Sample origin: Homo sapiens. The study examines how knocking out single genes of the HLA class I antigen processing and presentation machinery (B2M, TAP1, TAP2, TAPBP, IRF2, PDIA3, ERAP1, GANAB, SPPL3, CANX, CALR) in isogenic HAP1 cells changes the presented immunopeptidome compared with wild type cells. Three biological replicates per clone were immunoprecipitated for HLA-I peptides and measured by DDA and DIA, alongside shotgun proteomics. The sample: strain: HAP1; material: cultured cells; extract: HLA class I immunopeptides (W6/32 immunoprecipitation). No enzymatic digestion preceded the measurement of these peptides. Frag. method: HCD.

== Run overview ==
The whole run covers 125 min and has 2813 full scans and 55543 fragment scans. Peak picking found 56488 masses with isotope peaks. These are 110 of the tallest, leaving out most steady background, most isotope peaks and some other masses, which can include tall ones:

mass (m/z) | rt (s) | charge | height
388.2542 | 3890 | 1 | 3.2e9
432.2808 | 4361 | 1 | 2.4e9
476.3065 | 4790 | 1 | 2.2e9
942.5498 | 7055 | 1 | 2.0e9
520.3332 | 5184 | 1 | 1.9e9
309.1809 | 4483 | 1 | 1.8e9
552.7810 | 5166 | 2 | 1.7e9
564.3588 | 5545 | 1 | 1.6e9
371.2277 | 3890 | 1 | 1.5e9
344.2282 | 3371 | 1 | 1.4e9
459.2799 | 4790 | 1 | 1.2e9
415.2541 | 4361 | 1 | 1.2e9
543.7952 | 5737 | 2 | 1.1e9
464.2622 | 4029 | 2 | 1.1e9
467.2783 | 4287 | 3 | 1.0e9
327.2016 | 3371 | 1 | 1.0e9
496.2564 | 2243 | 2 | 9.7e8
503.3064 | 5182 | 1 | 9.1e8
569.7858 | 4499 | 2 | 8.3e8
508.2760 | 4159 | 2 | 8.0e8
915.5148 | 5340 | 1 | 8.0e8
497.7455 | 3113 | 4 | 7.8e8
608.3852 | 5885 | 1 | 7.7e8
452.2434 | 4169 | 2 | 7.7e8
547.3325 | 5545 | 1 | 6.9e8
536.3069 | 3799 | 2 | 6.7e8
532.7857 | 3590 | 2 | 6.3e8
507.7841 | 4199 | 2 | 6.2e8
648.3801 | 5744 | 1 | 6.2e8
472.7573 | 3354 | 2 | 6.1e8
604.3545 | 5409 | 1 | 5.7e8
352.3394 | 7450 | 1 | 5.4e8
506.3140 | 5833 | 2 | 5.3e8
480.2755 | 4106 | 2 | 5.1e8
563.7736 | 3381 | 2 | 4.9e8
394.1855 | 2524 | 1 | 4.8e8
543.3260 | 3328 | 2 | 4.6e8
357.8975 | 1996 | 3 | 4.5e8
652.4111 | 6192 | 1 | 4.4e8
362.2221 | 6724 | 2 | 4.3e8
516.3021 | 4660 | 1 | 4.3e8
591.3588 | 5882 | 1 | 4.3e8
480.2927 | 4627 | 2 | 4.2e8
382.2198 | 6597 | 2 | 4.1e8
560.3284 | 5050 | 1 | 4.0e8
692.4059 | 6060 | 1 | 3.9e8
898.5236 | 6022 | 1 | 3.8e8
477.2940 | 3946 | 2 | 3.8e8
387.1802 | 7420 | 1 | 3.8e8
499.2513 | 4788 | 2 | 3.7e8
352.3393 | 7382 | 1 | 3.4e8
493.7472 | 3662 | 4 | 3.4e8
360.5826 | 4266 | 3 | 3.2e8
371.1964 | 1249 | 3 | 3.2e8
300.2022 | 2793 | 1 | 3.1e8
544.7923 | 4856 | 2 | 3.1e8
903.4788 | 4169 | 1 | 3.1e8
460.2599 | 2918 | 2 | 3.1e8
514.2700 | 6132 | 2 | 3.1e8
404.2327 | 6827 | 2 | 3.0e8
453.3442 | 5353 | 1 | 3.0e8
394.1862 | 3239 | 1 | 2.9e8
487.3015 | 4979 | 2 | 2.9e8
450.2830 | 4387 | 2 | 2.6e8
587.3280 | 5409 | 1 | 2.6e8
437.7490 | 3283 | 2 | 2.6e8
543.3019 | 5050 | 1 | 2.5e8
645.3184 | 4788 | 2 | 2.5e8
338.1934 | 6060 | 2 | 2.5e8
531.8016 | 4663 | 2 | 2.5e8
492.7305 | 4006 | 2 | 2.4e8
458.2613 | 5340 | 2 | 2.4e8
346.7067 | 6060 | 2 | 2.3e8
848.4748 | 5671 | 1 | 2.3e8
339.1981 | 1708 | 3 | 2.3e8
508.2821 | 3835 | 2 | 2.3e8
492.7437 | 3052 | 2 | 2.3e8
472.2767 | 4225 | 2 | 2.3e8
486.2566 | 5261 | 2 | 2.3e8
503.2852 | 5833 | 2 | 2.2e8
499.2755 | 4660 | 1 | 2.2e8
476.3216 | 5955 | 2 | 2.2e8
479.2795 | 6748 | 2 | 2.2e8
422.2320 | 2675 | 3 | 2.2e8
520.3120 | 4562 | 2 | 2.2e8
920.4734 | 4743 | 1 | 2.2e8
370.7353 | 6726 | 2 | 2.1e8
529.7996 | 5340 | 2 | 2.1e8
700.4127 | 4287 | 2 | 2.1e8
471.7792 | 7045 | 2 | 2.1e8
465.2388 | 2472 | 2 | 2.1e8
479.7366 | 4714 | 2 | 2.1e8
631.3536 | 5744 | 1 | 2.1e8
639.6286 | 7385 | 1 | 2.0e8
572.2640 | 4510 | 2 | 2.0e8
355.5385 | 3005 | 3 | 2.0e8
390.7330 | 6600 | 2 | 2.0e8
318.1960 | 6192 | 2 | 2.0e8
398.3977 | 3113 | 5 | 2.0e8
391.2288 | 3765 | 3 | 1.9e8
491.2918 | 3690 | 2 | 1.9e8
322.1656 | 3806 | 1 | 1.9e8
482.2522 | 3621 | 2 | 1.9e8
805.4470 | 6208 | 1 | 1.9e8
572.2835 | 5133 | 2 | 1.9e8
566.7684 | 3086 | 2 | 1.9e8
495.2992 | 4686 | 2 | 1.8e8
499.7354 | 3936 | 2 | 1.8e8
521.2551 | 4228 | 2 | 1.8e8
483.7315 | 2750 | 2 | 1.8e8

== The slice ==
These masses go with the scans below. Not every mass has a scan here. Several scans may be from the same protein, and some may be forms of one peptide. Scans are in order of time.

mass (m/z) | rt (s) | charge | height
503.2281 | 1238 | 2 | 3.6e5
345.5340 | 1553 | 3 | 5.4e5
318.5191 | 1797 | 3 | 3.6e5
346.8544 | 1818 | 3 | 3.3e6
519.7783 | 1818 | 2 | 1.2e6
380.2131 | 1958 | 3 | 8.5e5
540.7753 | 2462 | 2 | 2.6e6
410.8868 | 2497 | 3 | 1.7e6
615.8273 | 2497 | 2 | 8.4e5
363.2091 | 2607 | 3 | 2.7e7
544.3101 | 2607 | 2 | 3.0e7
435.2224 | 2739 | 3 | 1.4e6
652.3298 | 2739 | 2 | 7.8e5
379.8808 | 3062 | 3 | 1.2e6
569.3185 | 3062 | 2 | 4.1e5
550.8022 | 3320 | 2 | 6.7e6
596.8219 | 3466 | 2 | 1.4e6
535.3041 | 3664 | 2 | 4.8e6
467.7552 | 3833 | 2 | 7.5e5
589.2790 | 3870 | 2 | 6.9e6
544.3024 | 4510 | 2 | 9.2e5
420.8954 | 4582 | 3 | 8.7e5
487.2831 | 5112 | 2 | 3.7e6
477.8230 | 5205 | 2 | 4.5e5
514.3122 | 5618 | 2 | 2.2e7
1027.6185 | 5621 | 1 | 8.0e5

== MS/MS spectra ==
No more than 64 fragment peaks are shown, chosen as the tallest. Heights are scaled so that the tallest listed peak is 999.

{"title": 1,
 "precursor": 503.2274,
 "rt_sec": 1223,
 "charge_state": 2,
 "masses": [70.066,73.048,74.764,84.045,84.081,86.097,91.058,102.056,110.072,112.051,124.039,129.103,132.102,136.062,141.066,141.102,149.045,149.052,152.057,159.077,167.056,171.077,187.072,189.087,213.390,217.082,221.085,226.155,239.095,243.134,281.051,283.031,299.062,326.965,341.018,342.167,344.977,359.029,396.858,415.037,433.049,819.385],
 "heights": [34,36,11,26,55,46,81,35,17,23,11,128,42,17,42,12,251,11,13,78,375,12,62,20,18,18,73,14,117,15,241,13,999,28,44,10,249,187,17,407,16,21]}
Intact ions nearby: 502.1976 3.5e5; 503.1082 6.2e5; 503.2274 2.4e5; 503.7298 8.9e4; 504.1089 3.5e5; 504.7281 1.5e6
Assigned peaks: y1 +L at 132.102; y7 at 819.385; b2 +GE at 187.072; y2-H2O at 243.134; a2 at 159.077; immonium E-H2O at 84.045; immonium K-NH3 at 84.081; immonium L/I at 86.097; immonium E at 102.056
Peptide: GEDSKNNEL
P(correct): 85%
From: Zinc finger protein 394 (ZNF394, Q53GI3)

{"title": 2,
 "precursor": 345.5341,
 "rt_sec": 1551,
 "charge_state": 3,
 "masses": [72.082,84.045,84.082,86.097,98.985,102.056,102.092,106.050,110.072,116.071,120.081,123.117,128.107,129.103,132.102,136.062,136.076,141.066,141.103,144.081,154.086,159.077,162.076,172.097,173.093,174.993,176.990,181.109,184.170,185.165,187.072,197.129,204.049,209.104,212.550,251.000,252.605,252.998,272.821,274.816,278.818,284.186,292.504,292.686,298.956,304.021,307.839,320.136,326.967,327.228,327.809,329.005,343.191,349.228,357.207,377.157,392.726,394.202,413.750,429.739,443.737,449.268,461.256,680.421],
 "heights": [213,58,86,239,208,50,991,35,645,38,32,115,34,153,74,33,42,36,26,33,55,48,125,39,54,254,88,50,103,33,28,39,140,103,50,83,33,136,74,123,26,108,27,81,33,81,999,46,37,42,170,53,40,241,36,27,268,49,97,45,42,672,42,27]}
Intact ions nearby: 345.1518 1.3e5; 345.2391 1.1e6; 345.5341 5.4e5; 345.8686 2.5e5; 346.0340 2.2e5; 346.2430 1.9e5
Assigned peaks: y1 +L at 132.102; y6²⁺ at 349.228; y7²⁺ +E at 413.750; y8²⁺ +A at 449.268; b2 +HA at 209.104; y6-NH3 at 680.421; b3-H2O at 320.136; b4-H2O at 377.157; b7-NH3²⁺ at 394.202; b8-NH3²⁺ at 443.737; a2 at 181.109; immonium V at 72.082; immonium E-H2O at 84.045; immonium L/I at 86.097; immonium E at 102.056; immonium H at 110.072
Peptide: HAEGPRRVL
P(correct): 99%
From: Obscurin-like protein 1 (OBSL1, O75147)

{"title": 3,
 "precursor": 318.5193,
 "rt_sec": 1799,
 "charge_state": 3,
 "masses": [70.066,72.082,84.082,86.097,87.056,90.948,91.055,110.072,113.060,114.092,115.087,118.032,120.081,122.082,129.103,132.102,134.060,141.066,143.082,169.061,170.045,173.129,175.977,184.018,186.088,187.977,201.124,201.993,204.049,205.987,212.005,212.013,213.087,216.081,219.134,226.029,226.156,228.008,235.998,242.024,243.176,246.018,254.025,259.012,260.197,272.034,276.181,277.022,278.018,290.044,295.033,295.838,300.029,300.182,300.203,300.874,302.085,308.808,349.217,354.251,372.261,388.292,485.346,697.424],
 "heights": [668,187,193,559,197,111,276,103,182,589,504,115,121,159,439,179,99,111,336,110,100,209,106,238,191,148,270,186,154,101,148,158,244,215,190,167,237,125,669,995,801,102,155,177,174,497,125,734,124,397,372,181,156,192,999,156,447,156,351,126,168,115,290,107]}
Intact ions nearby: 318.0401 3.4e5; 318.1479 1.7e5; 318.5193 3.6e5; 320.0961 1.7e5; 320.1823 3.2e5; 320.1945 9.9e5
Assigned peaks: y1 +L at 132.102; y2 +K at 260.197; y3 +K at 388.292; y4 +P at 485.346; y4²⁺ at 243.176; y6 +PD at 697.424; y6²⁺ at 349.217; b2 +AA at 143.082; y1-H2O at 114.092; a2 at 115.087; int. PKK at 354.251; immonium P at 70.066; immonium K-NH3 at 84.082; immonium L/I at 86.097; immonium N at 87.056
Peptide: AANPDPKKL
P(correct): 99%
From: Elongin-A (ELOA, Q14241)

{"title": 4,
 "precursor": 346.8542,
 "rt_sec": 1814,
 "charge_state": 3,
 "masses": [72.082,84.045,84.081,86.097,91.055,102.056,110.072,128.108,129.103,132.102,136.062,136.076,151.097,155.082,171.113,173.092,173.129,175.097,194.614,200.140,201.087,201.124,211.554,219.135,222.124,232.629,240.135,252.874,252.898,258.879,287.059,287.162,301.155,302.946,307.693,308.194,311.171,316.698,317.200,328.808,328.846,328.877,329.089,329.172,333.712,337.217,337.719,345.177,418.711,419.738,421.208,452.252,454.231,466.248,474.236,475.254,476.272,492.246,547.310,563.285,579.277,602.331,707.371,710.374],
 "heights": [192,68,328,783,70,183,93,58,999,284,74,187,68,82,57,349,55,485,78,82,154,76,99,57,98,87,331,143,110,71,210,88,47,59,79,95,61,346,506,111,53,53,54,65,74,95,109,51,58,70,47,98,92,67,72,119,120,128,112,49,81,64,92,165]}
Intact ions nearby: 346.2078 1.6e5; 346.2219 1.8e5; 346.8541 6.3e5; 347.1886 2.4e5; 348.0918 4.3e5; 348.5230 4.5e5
Assigned peaks: y1 +L at 132.102; y2 +S at 219.135; y4 +KE at 476.272; y5 +A at 547.310; y6 +Y at 710.374; y7²⁺ +K at 419.738; b2 +AE at 201.087; b4 +KY at 492.246; b5 +A at 563.285; b8²⁺ +KES at 454.231; y2-H2O at 201.124; y8-H2O²⁺ at 475.254; b3-H2O at 311.171; b4-H2O at 474.236; a2 at 173.092; int. KES at 345.177; int. EKY at 421.208; immonium E-H2O at 84.045; immonium K-NH3 at 84.081; immonium L/I at 86.097; immonium E at 102.056; immonium Y at 136.076
Peptide: AEKYAKESL
P(correct): 99%
From: Proteasome subunit alpha type-3 (PSMA3, P25788)

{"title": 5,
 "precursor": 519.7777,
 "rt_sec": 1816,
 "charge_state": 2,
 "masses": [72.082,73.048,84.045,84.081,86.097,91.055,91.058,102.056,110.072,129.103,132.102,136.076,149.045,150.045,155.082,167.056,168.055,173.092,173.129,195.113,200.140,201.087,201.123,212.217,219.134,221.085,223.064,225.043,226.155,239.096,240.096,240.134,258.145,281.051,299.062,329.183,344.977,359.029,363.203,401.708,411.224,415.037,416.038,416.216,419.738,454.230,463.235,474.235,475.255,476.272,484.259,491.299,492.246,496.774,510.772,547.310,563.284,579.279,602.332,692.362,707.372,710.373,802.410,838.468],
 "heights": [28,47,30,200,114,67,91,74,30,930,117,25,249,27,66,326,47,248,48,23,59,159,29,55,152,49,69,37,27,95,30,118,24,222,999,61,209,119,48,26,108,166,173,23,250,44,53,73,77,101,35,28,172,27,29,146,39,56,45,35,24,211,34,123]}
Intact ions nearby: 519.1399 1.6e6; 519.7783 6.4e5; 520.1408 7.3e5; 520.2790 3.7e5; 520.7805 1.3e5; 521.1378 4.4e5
Same neutral mass as scan 4, at another charge and at about the same time. Recurring here: that scan's b5, b8²⁺, y1, y2, y4, y5, y6 and y7²⁺.
Assigned peaks: y1 +L at 132.102; y2 +S at 219.134; y4 +KE at 476.272; y5 +A at 547.310; y6 +Y at 710.373; y7 +K at 838.468; y7²⁺ at 419.738; y8²⁺ +E at 484.259; b2 +AE at 201.087; b3 +K at 329.183; b4 +Y at 492.246; b5 +A at 563.284; b8²⁺ +KES at 454.230; y2-H2O at 201.123; y6-H2O at 692.362; y7-NH3²⁺ at 411.224; y8-H2O²⁺ at 475.255; b4-H2O at 474.235; b7-H2O at 802.410; b7-H2O²⁺ at 401.708; a2 at 173.092; p-H2O²⁺ at 510.772; int. KYA at 363.203; int. AKES at 416.216; int. KYAK at 491.299; immonium E-H2O at 84.045; immonium K-NH3 at 84.081; immonium L/I at 86.097; immonium E at 102.056; immonium Y at 136.076
Peptide: AEKYAKESL
P(correct): 99%
From: Proteasome subunit alpha type-3 (PSMA3, P25788)

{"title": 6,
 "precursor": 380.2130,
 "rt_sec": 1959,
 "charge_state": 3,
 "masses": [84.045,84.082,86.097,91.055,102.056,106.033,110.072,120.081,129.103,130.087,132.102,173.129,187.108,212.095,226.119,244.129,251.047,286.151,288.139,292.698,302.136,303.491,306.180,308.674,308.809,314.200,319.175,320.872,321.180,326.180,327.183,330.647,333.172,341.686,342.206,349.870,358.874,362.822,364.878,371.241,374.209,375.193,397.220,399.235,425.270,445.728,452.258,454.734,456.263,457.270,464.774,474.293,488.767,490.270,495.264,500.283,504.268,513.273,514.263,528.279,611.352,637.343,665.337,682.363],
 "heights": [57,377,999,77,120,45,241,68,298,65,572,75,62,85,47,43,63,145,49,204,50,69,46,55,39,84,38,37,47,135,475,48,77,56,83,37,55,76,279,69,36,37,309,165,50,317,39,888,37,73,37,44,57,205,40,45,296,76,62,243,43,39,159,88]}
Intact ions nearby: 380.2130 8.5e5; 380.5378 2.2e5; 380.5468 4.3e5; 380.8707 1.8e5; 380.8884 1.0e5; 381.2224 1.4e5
Assigned peaks: y1 +L at 132.102; y4 +KDV at 474.293; y5 +H at 611.352; y5²⁺ at 306.180; b2 +RE at 286.151; b3 +L at 399.235; b4 +E at 528.279; b5 +H at 665.337; b5²⁺ at 333.172; b6²⁺ +K at 397.220; b7²⁺ +D at 454.734; b8²⁺ +V at 504.268; y4-NH3 at 457.270; b7-H2O²⁺ at 445.728; b8-H2O²⁺ at 495.264; a3 at 371.241; a4 at 500.283; a5 at 637.343; p-H2O³⁺ at 374.209; int. KD at 244.129; immonium E-H2O at 84.045; immonium K-NH3 at 84.082; immonium L/I at 86.097; immonium E at 102.056; immonium H at 110.072
Peptide: RELEHKDVL
P(correct): 99%
From: Dixin (DIXDC1, Q155Q3)

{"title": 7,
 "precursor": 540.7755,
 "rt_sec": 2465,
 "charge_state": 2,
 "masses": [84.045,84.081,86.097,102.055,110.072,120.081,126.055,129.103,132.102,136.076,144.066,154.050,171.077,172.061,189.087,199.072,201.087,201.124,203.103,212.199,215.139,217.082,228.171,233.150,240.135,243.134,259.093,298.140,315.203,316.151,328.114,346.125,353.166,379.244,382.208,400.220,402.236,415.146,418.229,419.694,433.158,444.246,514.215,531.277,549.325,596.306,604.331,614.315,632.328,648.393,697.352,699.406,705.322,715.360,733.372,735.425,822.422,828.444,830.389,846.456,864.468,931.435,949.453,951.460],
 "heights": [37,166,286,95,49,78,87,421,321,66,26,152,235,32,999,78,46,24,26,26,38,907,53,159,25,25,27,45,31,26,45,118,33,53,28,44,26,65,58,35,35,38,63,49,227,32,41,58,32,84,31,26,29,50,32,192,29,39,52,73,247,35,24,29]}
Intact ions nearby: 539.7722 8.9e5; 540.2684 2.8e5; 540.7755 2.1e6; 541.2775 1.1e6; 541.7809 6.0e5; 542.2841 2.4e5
Assigned peaks: y1 +L at 132.102; y2 +T at 233.150; y5 +KST at 549.325; y6 +V at 648.393; y7 +S at 735.425; y8 +E at 864.468; b2 +SE at 217.082; b3 +E at 346.125; b4 +S at 433.158; b9 at 949.453; y2-H2O at 215.139; y8-H2O at 846.456; b2-H2O at 199.072; b3-H2O at 328.114; b4-H2O at 415.146; b5-H2O at 514.215; b8-H2O at 830.389; b9-H2O at 931.435; a2 at 189.087; int. TT at 203.103; int. VK at 228.171; int. EE at 259.093; int. ESV-H2O at 298.140; int. SVK at 315.203; int. ESV at 316.151; int. SVKS at 402.236; int. KSTT at 418.229; int. ESVK at 444.246; immonium E-H2O at 84.045; immonium K-NH3 at 84.081; immonium L/I at 86.097; immonium E at 102.055
Peptide: SEESVKSTTL
P(correct): 99%
From: Lysine-specific demethylase 2B (KDM2B, Q8NHM5)

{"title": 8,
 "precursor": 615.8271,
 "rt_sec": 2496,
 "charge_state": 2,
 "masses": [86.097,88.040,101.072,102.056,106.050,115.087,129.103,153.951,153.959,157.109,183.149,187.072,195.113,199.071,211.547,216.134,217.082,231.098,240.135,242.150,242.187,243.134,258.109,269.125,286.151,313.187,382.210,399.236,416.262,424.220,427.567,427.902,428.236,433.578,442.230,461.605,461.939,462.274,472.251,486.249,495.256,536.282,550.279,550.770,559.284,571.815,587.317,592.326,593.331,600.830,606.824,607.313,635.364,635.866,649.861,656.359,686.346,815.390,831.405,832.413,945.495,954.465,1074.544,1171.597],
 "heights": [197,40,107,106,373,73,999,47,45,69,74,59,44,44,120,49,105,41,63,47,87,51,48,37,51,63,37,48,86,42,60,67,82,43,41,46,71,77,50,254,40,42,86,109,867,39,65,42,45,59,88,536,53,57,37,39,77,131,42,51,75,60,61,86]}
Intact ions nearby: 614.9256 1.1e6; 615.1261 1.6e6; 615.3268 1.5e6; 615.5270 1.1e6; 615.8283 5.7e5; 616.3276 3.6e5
Assigned peaks: y3 +RQL at 416.262; y7 at 832.413; y8 +L at 945.495; y9 +E at 1074.544; b2 +RE at 286.151; b3 +L at 399.236; b6 +SEA at 686.346; b7 +E at 815.390; b8²⁺ +R at 486.249; b9²⁺ +Q at 550.279; y2-H2O at 242.150; y2-NH3 at 243.134; b2-NH3 at 269.125; b3-NH3 at 382.210; b8-NH3 at 954.465; p-H2O²⁺ at 606.824; p-NH3²⁺ at 607.313; immonium L/I at 86.097; immonium Q at 101.072; immonium E at 102.056
Peptide: RELSEAERQL
P(correct): 99%
From: Speckle targeted PIP5K1A-regulated poly(A) polymerase (TUT1, Q9H6E5)

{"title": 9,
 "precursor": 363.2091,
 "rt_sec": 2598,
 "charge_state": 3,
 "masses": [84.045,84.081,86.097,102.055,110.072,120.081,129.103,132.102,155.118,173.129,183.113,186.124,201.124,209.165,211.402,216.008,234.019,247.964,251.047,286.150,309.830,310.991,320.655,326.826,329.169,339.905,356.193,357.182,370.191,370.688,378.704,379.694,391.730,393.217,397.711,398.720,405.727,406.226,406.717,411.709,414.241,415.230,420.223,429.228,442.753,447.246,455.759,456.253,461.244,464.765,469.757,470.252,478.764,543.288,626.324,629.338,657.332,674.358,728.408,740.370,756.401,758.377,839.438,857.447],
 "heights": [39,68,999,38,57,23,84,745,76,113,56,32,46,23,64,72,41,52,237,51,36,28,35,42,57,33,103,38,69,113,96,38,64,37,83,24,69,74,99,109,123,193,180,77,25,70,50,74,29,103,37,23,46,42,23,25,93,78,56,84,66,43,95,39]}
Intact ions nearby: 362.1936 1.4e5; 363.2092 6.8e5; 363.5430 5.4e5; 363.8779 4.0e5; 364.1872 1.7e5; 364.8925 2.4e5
Assigned peaks: y1 +L at 132.102; b2 +RE at 286.150; b3 +K at 414.241; b4 +E at 543.288; b5 +N at 657.332; b5²⁺ at 329.169; b6 +V at 756.401; b6²⁺ at 378.704; b7 +T at 857.447; b7²⁺ at 429.228; b8²⁺ +V at 478.764; b5-NH3²⁺ at 320.655; b6-NH3²⁺ at 370.191; b7-H2O at 839.438; b7-H2O²⁺ at 420.223; b8-H2O²⁺ at 469.757; b8-NH3²⁺ at 470.252; a5 at 629.338; a6 at 728.408; int. VT-CO at 173.129; int. VT-H2O at 183.113; int. VT at 201.124; immonium E-H2O at 84.045; immonium K-NH3 at 84.081; immonium L/I at 86.097; immonium E at 102.055
Peptide: REKENVTVL
P(correct): 99%
From: Condensin-2 complex subunit G2 (NCAPG2, Q86XI2)

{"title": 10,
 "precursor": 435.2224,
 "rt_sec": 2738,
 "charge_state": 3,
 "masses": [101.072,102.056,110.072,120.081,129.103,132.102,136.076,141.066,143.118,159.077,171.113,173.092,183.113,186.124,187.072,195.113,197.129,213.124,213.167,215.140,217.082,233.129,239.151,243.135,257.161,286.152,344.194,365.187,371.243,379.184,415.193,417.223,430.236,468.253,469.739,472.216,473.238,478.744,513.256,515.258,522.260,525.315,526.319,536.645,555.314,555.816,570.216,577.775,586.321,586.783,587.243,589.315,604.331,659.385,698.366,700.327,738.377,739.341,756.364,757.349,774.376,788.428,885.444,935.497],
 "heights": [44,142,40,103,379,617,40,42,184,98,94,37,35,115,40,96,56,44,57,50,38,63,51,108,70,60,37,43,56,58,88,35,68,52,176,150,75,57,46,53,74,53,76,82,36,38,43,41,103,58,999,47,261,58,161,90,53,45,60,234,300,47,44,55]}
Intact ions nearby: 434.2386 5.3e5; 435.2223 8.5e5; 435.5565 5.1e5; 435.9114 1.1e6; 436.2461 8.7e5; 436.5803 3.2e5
Assigned peaks: y1 +L at 132.102; y6 at 604.331; b2 +RE at 286.152; b3 +E at 415.193; b4 +G at 472.216; b5 +D at 587.243; b6 +L at 700.327; b7 +G at 757.349; b8 +K at 885.444; b9²⁺ +A at 478.744; b10²⁺ +S at 522.260; b11²⁺ +E at 586.783; y2-H2O at 243.135; y6-H2O at 586.321; b5-NH3 at 570.216; b7-H2O at 739.341; b9-H2O²⁺ at 469.739; b10-H2O²⁺ at 513.256; b11-H2O²⁺ at 577.775; int. AS-H2O at 141.066; int. LG-CO at 143.118; int. AS at 159.077; int. LG at 171.113; int. GK at 186.124; int. EG at 187.072; int. SE at 217.082; int. GKA at 257.161; int. GKAS at 344.194; immonium E at 102.056
Peptide: REEGDLGKASEL
P(correct): 99%
From: Speckle targeted PIP5K1A-regulated poly(A) polymerase (TUT1, Q9H6E5)

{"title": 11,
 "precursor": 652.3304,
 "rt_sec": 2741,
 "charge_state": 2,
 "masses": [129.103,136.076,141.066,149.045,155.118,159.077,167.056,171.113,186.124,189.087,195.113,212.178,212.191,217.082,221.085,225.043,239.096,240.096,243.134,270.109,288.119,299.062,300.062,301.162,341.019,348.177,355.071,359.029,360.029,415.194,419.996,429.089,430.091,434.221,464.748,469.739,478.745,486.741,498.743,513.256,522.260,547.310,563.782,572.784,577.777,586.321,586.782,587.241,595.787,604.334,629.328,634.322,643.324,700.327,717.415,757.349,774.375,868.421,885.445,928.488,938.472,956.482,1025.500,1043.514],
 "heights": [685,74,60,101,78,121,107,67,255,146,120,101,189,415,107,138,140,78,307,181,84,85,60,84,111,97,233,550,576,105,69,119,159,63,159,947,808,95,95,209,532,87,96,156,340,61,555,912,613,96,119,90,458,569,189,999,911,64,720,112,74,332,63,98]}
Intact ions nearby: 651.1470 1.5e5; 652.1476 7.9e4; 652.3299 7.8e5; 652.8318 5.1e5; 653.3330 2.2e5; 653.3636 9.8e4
Same neutral mass as scan 10, in a different charge state and at about the same time. Recurring here: scan 10's b5, b6, b7, b8, b9²⁺, b10²⁺, b11²⁺ and y6.
Assigned peaks: y3 +SEL at 348.177; y5 +KA at 547.310; y6 +G at 604.334; y7 +L at 717.415; b3 +REE at 415.194; b5 +GD at 587.241; b6 +L at 700.327; b7 +G at 757.349; b8 +K at 885.445; b9 +A at 956.482; b9²⁺ at 478.745; b10 +S at 1043.514; b10²⁺ at 522.260; b11²⁺ +E at 586.782; y2-H2O at 243.134; y6-H2O at 586.321; b8-NH3 at 868.421; b8-H2O²⁺ at 434.221; b9-H2O at 938.472; b9-H2O²⁺ at 469.739; b10-H2O at 1025.500; b10-H2O²⁺ at 513.256; b11-H2O²⁺ at 577.777; a9 at 928.488; p-H2O²⁺ at 643.324; int. AS-H2O at 141.066; int. AS at 159.077; int. LG at 171.113; int. GK at 186.124; int. SE-CO at 189.087; int. SE at 217.082; int. ASE-H2O at 270.109; int. ASE at 288.119
Peptide: REEGDLGKASEL
P(correct): 99%
From: Speckle targeted PIP5K1A-regulated poly(A) polymerase (TUT1, Q9H6E5)

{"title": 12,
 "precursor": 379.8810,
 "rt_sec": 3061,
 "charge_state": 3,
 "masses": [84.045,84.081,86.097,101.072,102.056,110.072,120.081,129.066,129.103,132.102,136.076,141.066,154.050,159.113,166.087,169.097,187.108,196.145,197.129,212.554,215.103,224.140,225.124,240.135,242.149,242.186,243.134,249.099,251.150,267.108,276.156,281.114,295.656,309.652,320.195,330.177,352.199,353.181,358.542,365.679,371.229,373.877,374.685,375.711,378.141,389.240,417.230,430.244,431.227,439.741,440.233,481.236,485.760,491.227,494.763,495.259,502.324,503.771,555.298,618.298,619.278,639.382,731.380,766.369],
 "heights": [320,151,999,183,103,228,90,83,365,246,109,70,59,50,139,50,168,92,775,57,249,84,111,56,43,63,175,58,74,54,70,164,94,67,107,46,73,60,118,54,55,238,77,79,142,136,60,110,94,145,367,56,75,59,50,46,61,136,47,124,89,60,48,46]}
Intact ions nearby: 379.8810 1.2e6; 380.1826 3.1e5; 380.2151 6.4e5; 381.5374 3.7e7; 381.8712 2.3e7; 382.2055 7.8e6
Assigned peaks: y1 +L at 132.102; y3 +KE at 389.240; y4 +I at 502.324; y5 +H at 639.382; y5²⁺ at 320.195; b2 +QL at 242.149; b8²⁺ at 503.771; y2-H2O at 243.134; y3-H2O at 371.229; y6-H2O²⁺ at 375.711; y7-H2O²⁺ at 439.741; y7-NH3²⁺ at 440.233; b2-H2O at 224.140; b2-NH3 at 225.124; b3-H2O at 352.199; b3-NH3 at 353.181; b4-H2O at 481.236; b5-H2O at 618.298; b5-NH3 at 619.278; b5-H2O²⁺ at 309.652; b6-H2O at 731.380; b7-H2O²⁺ at 430.244; b8-H2O²⁺ at 494.763; b8-NH3²⁺ at 495.259; a1 at 101.072; p-H2O³⁺ at 373.877; int. IK at 242.186; int. EH-H2O at 249.099; int. HI at 251.150; int. EH at 267.108; immonium E-H2O at 84.045; immonium K-NH3 at 84.081; immonium L/I at 86.097; immonium E at 102.056; immonium H at 110.072
Peptide: QLQEHIKEL
P(correct): 99%
From: Histone deacetylase 9 (HDAC9, Q9UKV0)

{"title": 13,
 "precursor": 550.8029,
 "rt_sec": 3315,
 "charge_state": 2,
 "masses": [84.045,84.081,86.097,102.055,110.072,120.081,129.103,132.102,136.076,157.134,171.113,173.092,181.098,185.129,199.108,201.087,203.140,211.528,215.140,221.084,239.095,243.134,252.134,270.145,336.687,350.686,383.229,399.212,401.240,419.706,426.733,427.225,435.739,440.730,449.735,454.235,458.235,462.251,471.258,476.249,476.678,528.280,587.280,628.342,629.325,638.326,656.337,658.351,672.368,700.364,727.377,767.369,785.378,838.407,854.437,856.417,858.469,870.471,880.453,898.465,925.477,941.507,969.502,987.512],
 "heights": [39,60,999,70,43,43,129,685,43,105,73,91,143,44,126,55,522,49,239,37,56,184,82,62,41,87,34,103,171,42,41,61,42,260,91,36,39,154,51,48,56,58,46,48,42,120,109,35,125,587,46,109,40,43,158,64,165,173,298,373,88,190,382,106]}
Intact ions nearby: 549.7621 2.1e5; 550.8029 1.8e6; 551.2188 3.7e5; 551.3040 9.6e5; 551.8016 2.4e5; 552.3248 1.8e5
Assigned peaks: y1 +L at 132.102; y2 +A at 203.140; y4 +PT at 401.240; y8 at 858.469; y9 +E at 987.512; b2 +IE at 243.134; b4 +ER at 528.280; b5 +T at 629.325; b6 +A at 700.364; b6²⁺ at 350.686; b7²⁺ +P at 399.212; b8 +T at 898.465; b8²⁺ at 449.735; b9 +A at 969.502; y2-H2O at 185.129; y4-H2O at 383.229; b8-H2O at 880.453; b8-H2O²⁺ at 440.730; b9-H2O²⁺ at 476.249; a2 at 215.140; a6 at 672.368; a8 at 870.471; a9 at 941.507; int. PT-CO at 171.113; int. TA at 173.092; int. PT-H2O at 181.098; int. PT at 199.108; int. TAP-H2O at 252.134; int. TAP at 270.145; int. ERTA at 458.235; immonium E-H2O at 84.045; immonium L/I at 86.097; immonium E at 102.055
Peptide: IEERTAPTAL
P(correct): 99%
From: Multiple PDZ domain protein (MPDZ, O75970)

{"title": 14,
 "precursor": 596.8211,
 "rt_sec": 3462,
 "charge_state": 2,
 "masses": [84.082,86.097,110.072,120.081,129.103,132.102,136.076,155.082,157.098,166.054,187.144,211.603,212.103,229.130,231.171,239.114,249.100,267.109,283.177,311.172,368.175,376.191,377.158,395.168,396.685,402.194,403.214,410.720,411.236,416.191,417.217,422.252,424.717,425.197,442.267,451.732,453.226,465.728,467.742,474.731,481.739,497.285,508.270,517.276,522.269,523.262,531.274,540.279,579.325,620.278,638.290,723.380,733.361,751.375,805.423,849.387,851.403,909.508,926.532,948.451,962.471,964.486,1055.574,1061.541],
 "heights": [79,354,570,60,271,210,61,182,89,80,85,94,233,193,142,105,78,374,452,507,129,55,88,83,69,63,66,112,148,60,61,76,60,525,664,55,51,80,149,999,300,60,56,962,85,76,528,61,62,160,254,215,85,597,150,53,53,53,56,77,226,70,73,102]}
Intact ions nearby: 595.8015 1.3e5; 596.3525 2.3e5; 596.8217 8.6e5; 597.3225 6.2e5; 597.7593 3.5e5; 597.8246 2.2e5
Assigned peaks: y1 +L at 132.102; y2 +V at 231.171; y5 +PGG at 442.267; y9 at 926.532; y10 +E at 1055.574; b2 +HE at 267.109; b3 +Q at 395.168; b4 +K at 523.262; b5 +D at 638.290; b6 +I at 751.375; b6²⁺ at 376.191; b7²⁺ +P at 424.717; b8²⁺ +G at 453.226; b9 +G at 962.471; b9²⁺ at 481.739; b10 +V at 1061.541; b10²⁺ at 531.274; y9-NH3 at 909.508; b2-H2O at 249.100; b3-H2O at 377.158; b5-H2O at 620.278; b6-H2O at 733.361; b10-H2O²⁺ at 522.269; a2 at 239.114; a6 at 723.380; int. GV-CO at 129.103; int. PG at 155.082; int. GV at 157.098; int. PGG at 212.103; int. PGGV at 311.172; immonium K-NH3 at 84.082; immonium L/I at 86.097; immonium H at 110.072
Peptide: HEQKDIPGGVL
P(correct): 99%
From: Cullin-7 (CUL7, Q14999)

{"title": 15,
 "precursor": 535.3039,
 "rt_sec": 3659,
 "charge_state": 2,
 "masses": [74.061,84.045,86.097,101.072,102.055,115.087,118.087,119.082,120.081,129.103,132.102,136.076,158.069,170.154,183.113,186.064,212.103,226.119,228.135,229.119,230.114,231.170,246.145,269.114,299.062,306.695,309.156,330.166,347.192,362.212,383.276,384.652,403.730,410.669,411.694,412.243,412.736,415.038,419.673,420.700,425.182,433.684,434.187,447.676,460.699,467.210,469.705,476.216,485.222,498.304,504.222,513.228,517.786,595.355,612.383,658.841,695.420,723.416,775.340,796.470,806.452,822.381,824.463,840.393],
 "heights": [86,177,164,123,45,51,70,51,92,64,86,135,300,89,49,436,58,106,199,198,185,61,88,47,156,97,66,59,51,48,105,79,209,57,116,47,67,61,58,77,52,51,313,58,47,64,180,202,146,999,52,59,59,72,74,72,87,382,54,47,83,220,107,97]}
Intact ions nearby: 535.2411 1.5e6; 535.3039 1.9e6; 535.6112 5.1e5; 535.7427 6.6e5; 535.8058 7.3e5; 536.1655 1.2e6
Assigned peaks: y1 +V at 118.087; y2 +Q at 246.145; y3 +T at 347.192; b3 +RLI at 383.276; b4 +D at 498.304; b5 +P at 595.355; b6 +Q at 723.416; b6²⁺ at 362.212; b7 +T at 824.463; b7²⁺ at 412.736; y2-H2O at 228.135; y2-NH3 at 229.119; y3-NH3 at 330.166; b7-H2O at 806.452; b7-H2O²⁺ at 403.730; a6 at 695.420; a7 at 796.470; immonium T at 74.061; immonium Q-NH3 at 84.045; immonium L/I at 86.097; immonium Q at 101.072
Peptide: RLIDPQTQV
P(correct): 99%
From: DCC-interacting protein 13-beta (APPL2, Q8NEU8)

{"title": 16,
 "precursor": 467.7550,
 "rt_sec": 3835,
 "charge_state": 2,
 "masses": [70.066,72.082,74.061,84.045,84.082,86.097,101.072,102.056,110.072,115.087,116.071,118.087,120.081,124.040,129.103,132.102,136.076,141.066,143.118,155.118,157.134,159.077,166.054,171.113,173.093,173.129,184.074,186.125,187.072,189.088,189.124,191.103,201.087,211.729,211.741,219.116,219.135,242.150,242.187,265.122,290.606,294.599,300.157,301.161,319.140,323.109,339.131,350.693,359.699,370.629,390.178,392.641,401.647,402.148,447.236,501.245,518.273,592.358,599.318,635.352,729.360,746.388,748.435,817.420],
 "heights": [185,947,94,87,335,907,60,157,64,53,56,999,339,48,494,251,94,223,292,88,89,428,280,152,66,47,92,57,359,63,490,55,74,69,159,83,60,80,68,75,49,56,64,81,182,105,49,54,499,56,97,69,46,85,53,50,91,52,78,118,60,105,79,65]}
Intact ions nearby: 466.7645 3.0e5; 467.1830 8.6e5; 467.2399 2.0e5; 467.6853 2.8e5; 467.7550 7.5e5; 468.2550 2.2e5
Assigned peaks: y1 +V at 118.087; y2 +A at 189.124; y6 at 635.352; y7 +L at 748.435; b2 +GE at 187.072; b3 +L at 300.157; b6 +KNG at 599.318; b7 +F at 746.388; b8 +A at 817.420; y2-H2O at 171.113; b7-NH3 at 729.360; a2 at 159.077; int. LK at 242.187; int. NGF at 319.140; int. NGFA at 390.178; int. KNGF at 447.236; immonium V at 72.082; immonium E-H2O at 84.045; immonium K-NH3 at 84.082; immonium L/I at 86.097; immonium E at 102.056; immonium F at 120.081
Peptide: GELKNGFAV
P(correct): 98%
From: Histone deacetylase 9 (HDAC9, Q9UKV0) (or a close relative)

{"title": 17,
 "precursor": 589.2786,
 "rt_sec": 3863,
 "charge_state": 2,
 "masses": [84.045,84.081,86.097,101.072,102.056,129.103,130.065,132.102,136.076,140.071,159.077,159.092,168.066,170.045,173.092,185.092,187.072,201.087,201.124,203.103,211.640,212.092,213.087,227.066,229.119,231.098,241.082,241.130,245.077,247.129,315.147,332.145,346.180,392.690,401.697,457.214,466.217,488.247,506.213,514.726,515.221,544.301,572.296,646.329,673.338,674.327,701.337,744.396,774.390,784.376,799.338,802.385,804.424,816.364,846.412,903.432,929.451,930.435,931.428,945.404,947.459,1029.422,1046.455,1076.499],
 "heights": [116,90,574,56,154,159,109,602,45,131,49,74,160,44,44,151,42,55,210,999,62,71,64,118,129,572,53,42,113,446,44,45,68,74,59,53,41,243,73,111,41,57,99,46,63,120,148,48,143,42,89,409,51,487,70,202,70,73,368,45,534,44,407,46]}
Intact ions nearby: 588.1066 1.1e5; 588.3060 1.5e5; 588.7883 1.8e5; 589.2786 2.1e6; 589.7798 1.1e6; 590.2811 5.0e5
Assigned peaks: y1 +L at 132.102; y2 +D at 247.129; y6 at 846.412; y7 +T at 947.459; y8 +E at 1076.499; b2 +TE at 231.098; b3 +T at 332.145; b4 +R at 488.247; b5 +W at 674.327; b6 +Q at 802.385; b6²⁺ at 401.697; b7 +E at 931.428; b7²⁺ at 466.217; b8 +D at 1046.455; y2-H2O at 229.119; y7-H2O at 929.451; y7-NH3 at 930.435; b2-H2O at 213.087; b6-H2O at 784.376; b6-H2O²⁺ at 392.690; b7-H2O²⁺ at 457.214; b8-NH3 at 1029.422; b8-H2O²⁺ at 514.726; b8-NH3²⁺ at 515.221; a2 at 203.103; a5 at 646.329; a6 at 774.390; a7 at 903.432; int. ED-H2O at 227.066; int. ED at 245.077; int. WQ at 315.147; int. TRWQ at 572.296; immonium E-H2O at 84.045; immonium L/I at 86.097; immonium Q at 101.072; immonium E at 102.056; immonium W at 159.092
Peptide: TETRWQEDL
P(correct): 99%
From: Gem-associated protein 4 (GEMIN4, P57678)

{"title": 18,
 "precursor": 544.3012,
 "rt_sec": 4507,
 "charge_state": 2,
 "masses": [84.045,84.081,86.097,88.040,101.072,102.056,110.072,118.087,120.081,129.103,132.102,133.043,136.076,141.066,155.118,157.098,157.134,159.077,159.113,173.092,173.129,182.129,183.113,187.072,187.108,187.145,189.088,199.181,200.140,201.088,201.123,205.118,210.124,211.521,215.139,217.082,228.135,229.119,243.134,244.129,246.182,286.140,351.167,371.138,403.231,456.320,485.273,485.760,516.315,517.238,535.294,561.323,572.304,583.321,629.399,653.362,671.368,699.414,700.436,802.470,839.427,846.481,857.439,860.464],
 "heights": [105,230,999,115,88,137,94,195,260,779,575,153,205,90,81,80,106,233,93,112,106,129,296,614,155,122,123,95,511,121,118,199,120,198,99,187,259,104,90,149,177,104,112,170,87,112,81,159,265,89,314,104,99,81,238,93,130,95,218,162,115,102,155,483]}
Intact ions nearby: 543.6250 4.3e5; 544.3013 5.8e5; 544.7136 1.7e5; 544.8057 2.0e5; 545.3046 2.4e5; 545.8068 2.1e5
Assigned peaks: y1 +L at 132.102; y5 at 561.323; y8 +GAL at 802.470; b2 +GE at 187.072; b3 +V at 286.140; b9 at 857.439; b9-H2O at 839.427; a2 at 159.077; p-H2O²⁺ at 535.294; int. VGA at 228.135; immonium E-H2O at 84.045; immonium K-NH3 at 84.081; immonium L/I at 86.097; immonium D at 88.040; immonium E at 102.056
Peptide: GEVGALDKSVL
P(correct): 90%
From: Cullin-7 (CUL7, Q14999)

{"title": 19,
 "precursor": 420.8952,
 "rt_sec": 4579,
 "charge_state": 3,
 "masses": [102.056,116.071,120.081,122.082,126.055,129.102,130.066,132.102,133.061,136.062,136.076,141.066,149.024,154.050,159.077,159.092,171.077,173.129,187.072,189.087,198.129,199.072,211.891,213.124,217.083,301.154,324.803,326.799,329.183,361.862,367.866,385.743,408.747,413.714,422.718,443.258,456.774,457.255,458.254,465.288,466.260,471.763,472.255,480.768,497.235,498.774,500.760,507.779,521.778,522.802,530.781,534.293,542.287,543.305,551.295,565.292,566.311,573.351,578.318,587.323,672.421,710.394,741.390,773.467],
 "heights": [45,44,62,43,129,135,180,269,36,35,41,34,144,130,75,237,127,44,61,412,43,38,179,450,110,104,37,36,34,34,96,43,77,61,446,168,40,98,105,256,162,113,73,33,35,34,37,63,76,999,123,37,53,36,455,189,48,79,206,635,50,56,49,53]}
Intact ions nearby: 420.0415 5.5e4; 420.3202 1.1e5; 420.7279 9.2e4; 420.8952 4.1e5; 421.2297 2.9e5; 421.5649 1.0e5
Assigned peaks: y1 +L at 132.102; y4 +RVW at 573.351; y5 +V at 672.421; y6 +T at 773.467; y7²⁺ +R at 465.288; y8²⁺ +D at 522.802; y9²⁺ +E at 587.323; b2 +SE at 217.083; b7²⁺ at 422.718; b8²⁺ +V at 472.255; b9²⁺ +W at 565.292; y7-NH3²⁺ at 456.774; y9-H2O²⁺ at 578.318; b2-H2O at 199.072; b7-H2O²⁺ at 413.714; a2 at 189.087; immonium E at 102.056; immonium W at 159.092
Peptide: SEDRTVRVWL
P(correct): 99%
From: WD repeat and FYVE domain-containing protein 2 (WDFY2, Q96P53)

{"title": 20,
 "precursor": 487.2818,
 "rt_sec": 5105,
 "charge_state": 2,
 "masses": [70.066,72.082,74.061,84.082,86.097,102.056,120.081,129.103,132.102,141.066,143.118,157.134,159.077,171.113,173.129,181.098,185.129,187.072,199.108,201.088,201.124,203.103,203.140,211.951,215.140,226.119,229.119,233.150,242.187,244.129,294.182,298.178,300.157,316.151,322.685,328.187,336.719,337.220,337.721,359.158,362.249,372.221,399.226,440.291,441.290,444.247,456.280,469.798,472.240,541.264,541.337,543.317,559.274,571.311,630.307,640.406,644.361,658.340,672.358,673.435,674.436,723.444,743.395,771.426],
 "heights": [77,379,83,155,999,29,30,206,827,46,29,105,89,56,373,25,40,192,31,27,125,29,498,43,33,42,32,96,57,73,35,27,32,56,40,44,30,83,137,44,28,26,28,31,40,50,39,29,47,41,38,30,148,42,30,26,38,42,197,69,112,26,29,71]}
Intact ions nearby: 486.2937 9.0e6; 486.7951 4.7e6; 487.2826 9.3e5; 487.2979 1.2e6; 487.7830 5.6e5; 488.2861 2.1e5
Assigned peaks: y1 +L at 132.102; y2 +A at 203.140; b2 +SL at 201.124; b3 +D at 316.151; b4 +K at 444.247; b5 +D at 559.274; b6 +I at 672.358; b7 +V at 771.426; y2-H2O at 185.129; y6-H2O at 640.406; b5-H2O at 541.264; a2 at 173.129; a6 at 644.361; int. VA-CO at 143.118; int. VA at 171.113; int. LD at 229.119; int. DK at 244.129; int. DIV at 328.187; int. DKD at 359.158; int. DIVA at 399.226; int. KDIV at 456.280; int. LDKD at 472.240; immonium V at 72.082; immonium K-NH3 at 84.082; immonium L/I at 86.097
Peptide: SLDKDIVAL
P(correct): 99%
From: DNA topoisomerase 2-alpha (TOP2A, P11388)

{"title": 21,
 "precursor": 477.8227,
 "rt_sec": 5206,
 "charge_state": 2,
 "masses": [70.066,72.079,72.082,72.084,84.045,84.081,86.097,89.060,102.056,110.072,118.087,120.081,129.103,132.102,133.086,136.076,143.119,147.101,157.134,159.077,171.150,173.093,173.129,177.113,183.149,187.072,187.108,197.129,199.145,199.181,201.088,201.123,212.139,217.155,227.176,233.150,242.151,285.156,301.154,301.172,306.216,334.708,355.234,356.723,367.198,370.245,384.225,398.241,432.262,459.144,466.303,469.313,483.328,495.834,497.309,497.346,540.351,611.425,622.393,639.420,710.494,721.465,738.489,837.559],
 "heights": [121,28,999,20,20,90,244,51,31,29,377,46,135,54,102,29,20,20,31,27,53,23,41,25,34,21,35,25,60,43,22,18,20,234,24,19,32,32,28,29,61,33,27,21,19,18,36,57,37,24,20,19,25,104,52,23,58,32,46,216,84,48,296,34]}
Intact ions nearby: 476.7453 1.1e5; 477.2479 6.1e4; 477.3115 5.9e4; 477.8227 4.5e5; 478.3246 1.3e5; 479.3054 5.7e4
Assigned peaks: y1 +V at 118.087; y2 +V at 217.155; b4 at 483.328; b5 +G at 540.351; b6 +V at 639.420; b7 +V at 738.489; b8 +V at 837.559; y2-H2O at 199.145; b4-NH3 at 466.303; b6-NH3 at 622.393; b7-NH3 at 721.465; a6 at 611.425; a7 at 710.494; p-NH3²⁺ at 469.313; int. IL-CO at 199.181; int. IL at 227.176; int. LQ at 242.151; int. QGV at 285.156; int. ILQ at 355.234; int. QGVV at 384.225; int. LQGV at 398.241; immonium V at 72.082; immonium Q-NH3 at 84.045; immonium K-NH3 at 84.081; immonium L/I at 86.097
Peptide: KILQGVVVV
P(correct): 90%
From: DNA repair protein XRCC1 (XRCC1, P18887)

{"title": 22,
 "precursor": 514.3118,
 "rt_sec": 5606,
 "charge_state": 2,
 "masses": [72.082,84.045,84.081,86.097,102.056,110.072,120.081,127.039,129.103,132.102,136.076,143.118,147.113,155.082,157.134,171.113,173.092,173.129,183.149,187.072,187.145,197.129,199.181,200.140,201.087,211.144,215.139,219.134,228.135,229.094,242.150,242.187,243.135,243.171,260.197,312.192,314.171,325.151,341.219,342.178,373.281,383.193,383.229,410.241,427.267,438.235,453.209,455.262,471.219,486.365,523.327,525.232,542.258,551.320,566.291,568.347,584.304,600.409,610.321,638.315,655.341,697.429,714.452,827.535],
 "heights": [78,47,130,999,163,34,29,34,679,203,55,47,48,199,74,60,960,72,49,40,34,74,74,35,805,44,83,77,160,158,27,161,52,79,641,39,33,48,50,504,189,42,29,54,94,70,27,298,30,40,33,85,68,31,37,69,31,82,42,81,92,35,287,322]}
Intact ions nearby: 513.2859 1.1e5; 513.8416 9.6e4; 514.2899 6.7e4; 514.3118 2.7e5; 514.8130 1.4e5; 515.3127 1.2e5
Assigned peaks: y1 +I at 132.102; y2 +K at 260.197; y3 +I at 373.281; y4 +I at 486.365; y5 +N at 600.409; y6 +N at 714.452; y7 +I at 827.535; b2 +AE at 201.087; b3 +I at 314.171; b5 +NN at 542.258; b6 +I at 655.341; y2-H2O at 242.187; y2-NH3 at 243.171; y6-NH3 at 697.429; b5-NH3 at 525.232; b6-NH3 at 638.315; a2 at 173.092; int. IN-CO at 200.140; int. EI-CO at 215.139; int. IN at 228.135; int. NN at 229.094; int. EI at 243.135; int. NII at 341.219; int. INN at 342.178; int. INNI at 455.262; int. EINN at 471.219; immonium E-H2O at 84.045; immonium K-NH3 at 84.081; immonium L/I at 86.097; immonium E at 102.056
Peptide: AEINNIIKI
P(correct): 99%
From: DNA topoisomerase 2-alpha (TOP2A, P11388) (or a close relative)

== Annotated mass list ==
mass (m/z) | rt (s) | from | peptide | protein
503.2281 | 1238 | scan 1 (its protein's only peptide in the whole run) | GEDSKNNEL | ZNF394 (rests on one peptide)
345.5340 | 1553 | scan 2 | HAEGPRRVL | OBSL1
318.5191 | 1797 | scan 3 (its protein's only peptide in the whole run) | AANPDPKKL | ELOA (rests on one peptide)
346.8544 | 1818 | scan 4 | AEKYAKESL | PSMA3
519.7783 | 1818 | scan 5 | AEKYAKESL | PSMA3
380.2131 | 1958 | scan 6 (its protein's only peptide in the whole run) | RELEHKDVL | DIXDC1 (rests on one peptide)
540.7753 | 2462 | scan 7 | SEESVKSTTL | KDM2B
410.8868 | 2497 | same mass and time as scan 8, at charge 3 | RELSEAERQL | TUT1
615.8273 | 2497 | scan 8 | RELSEAERQL | TUT1
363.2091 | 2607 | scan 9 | REKENVTVL | NCAPG2
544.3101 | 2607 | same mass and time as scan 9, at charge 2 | REKENVTVL | NCAPG2
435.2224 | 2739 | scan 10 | REEGDLGKASEL | TUT1
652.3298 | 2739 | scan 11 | REEGDLGKASEL | TUT1
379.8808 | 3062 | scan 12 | QLQEHIKEL | HDAC9
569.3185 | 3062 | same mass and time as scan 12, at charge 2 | QLQEHIKEL | HDAC9
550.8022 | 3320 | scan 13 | IEERTAPTAL | MPDZ
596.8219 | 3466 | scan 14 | HEQKDIPGGVL | CUL7
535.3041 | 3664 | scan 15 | RLIDPQTQV | APPL2
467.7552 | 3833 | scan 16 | GELKNGFAV | HDAC9 (or a close relative)
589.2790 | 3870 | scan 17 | TETRWQEDL | GEMIN4
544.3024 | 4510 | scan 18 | GEVGALDKSVL | CUL7
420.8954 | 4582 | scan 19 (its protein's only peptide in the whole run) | SEDRTVRVWL | WDFY2 (rests on one peptide)
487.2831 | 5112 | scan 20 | SLDKDIVAL | TOP2A
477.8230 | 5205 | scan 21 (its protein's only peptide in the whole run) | KILQGVVVV | XRCC1 (rests on one peptide)
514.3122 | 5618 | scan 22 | AEINNIIKI | TOP2A (or a close relative)
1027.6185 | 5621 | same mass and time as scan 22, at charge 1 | AEINNIIKI | TOP2A (or a close relative)

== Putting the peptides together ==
- Scans 8, 10 and 11: 2 peptides of Speckle targeted PIP5K1A-regulated poly(A) polymerase (TUT1, Q9H6E5). These scans cover residues 170-179 and 315-326 of its 874 residues.
- Scans 12 and 16: 2 peptides of Histone deacetylase 9 (HDAC9, Q9UKV0). These scans cover residues 82-90 and 768-776 of its 1011 residues. 1 of the peptides could also come from a close relative.
- Scans 14 and 18: 2 peptides of Cullin-7 (CUL7, Q14999). These scans cover residues 97-107 and 1515-1525 of its 1698 residues.
- Scans 20 and 22: 2 peptides of DNA topoisomerase 2-alpha (TOP2A, P11388). These scans cover residues 230-238 and 505-513 of its 1531 residues. 1 of the peptides could also come from a close relative.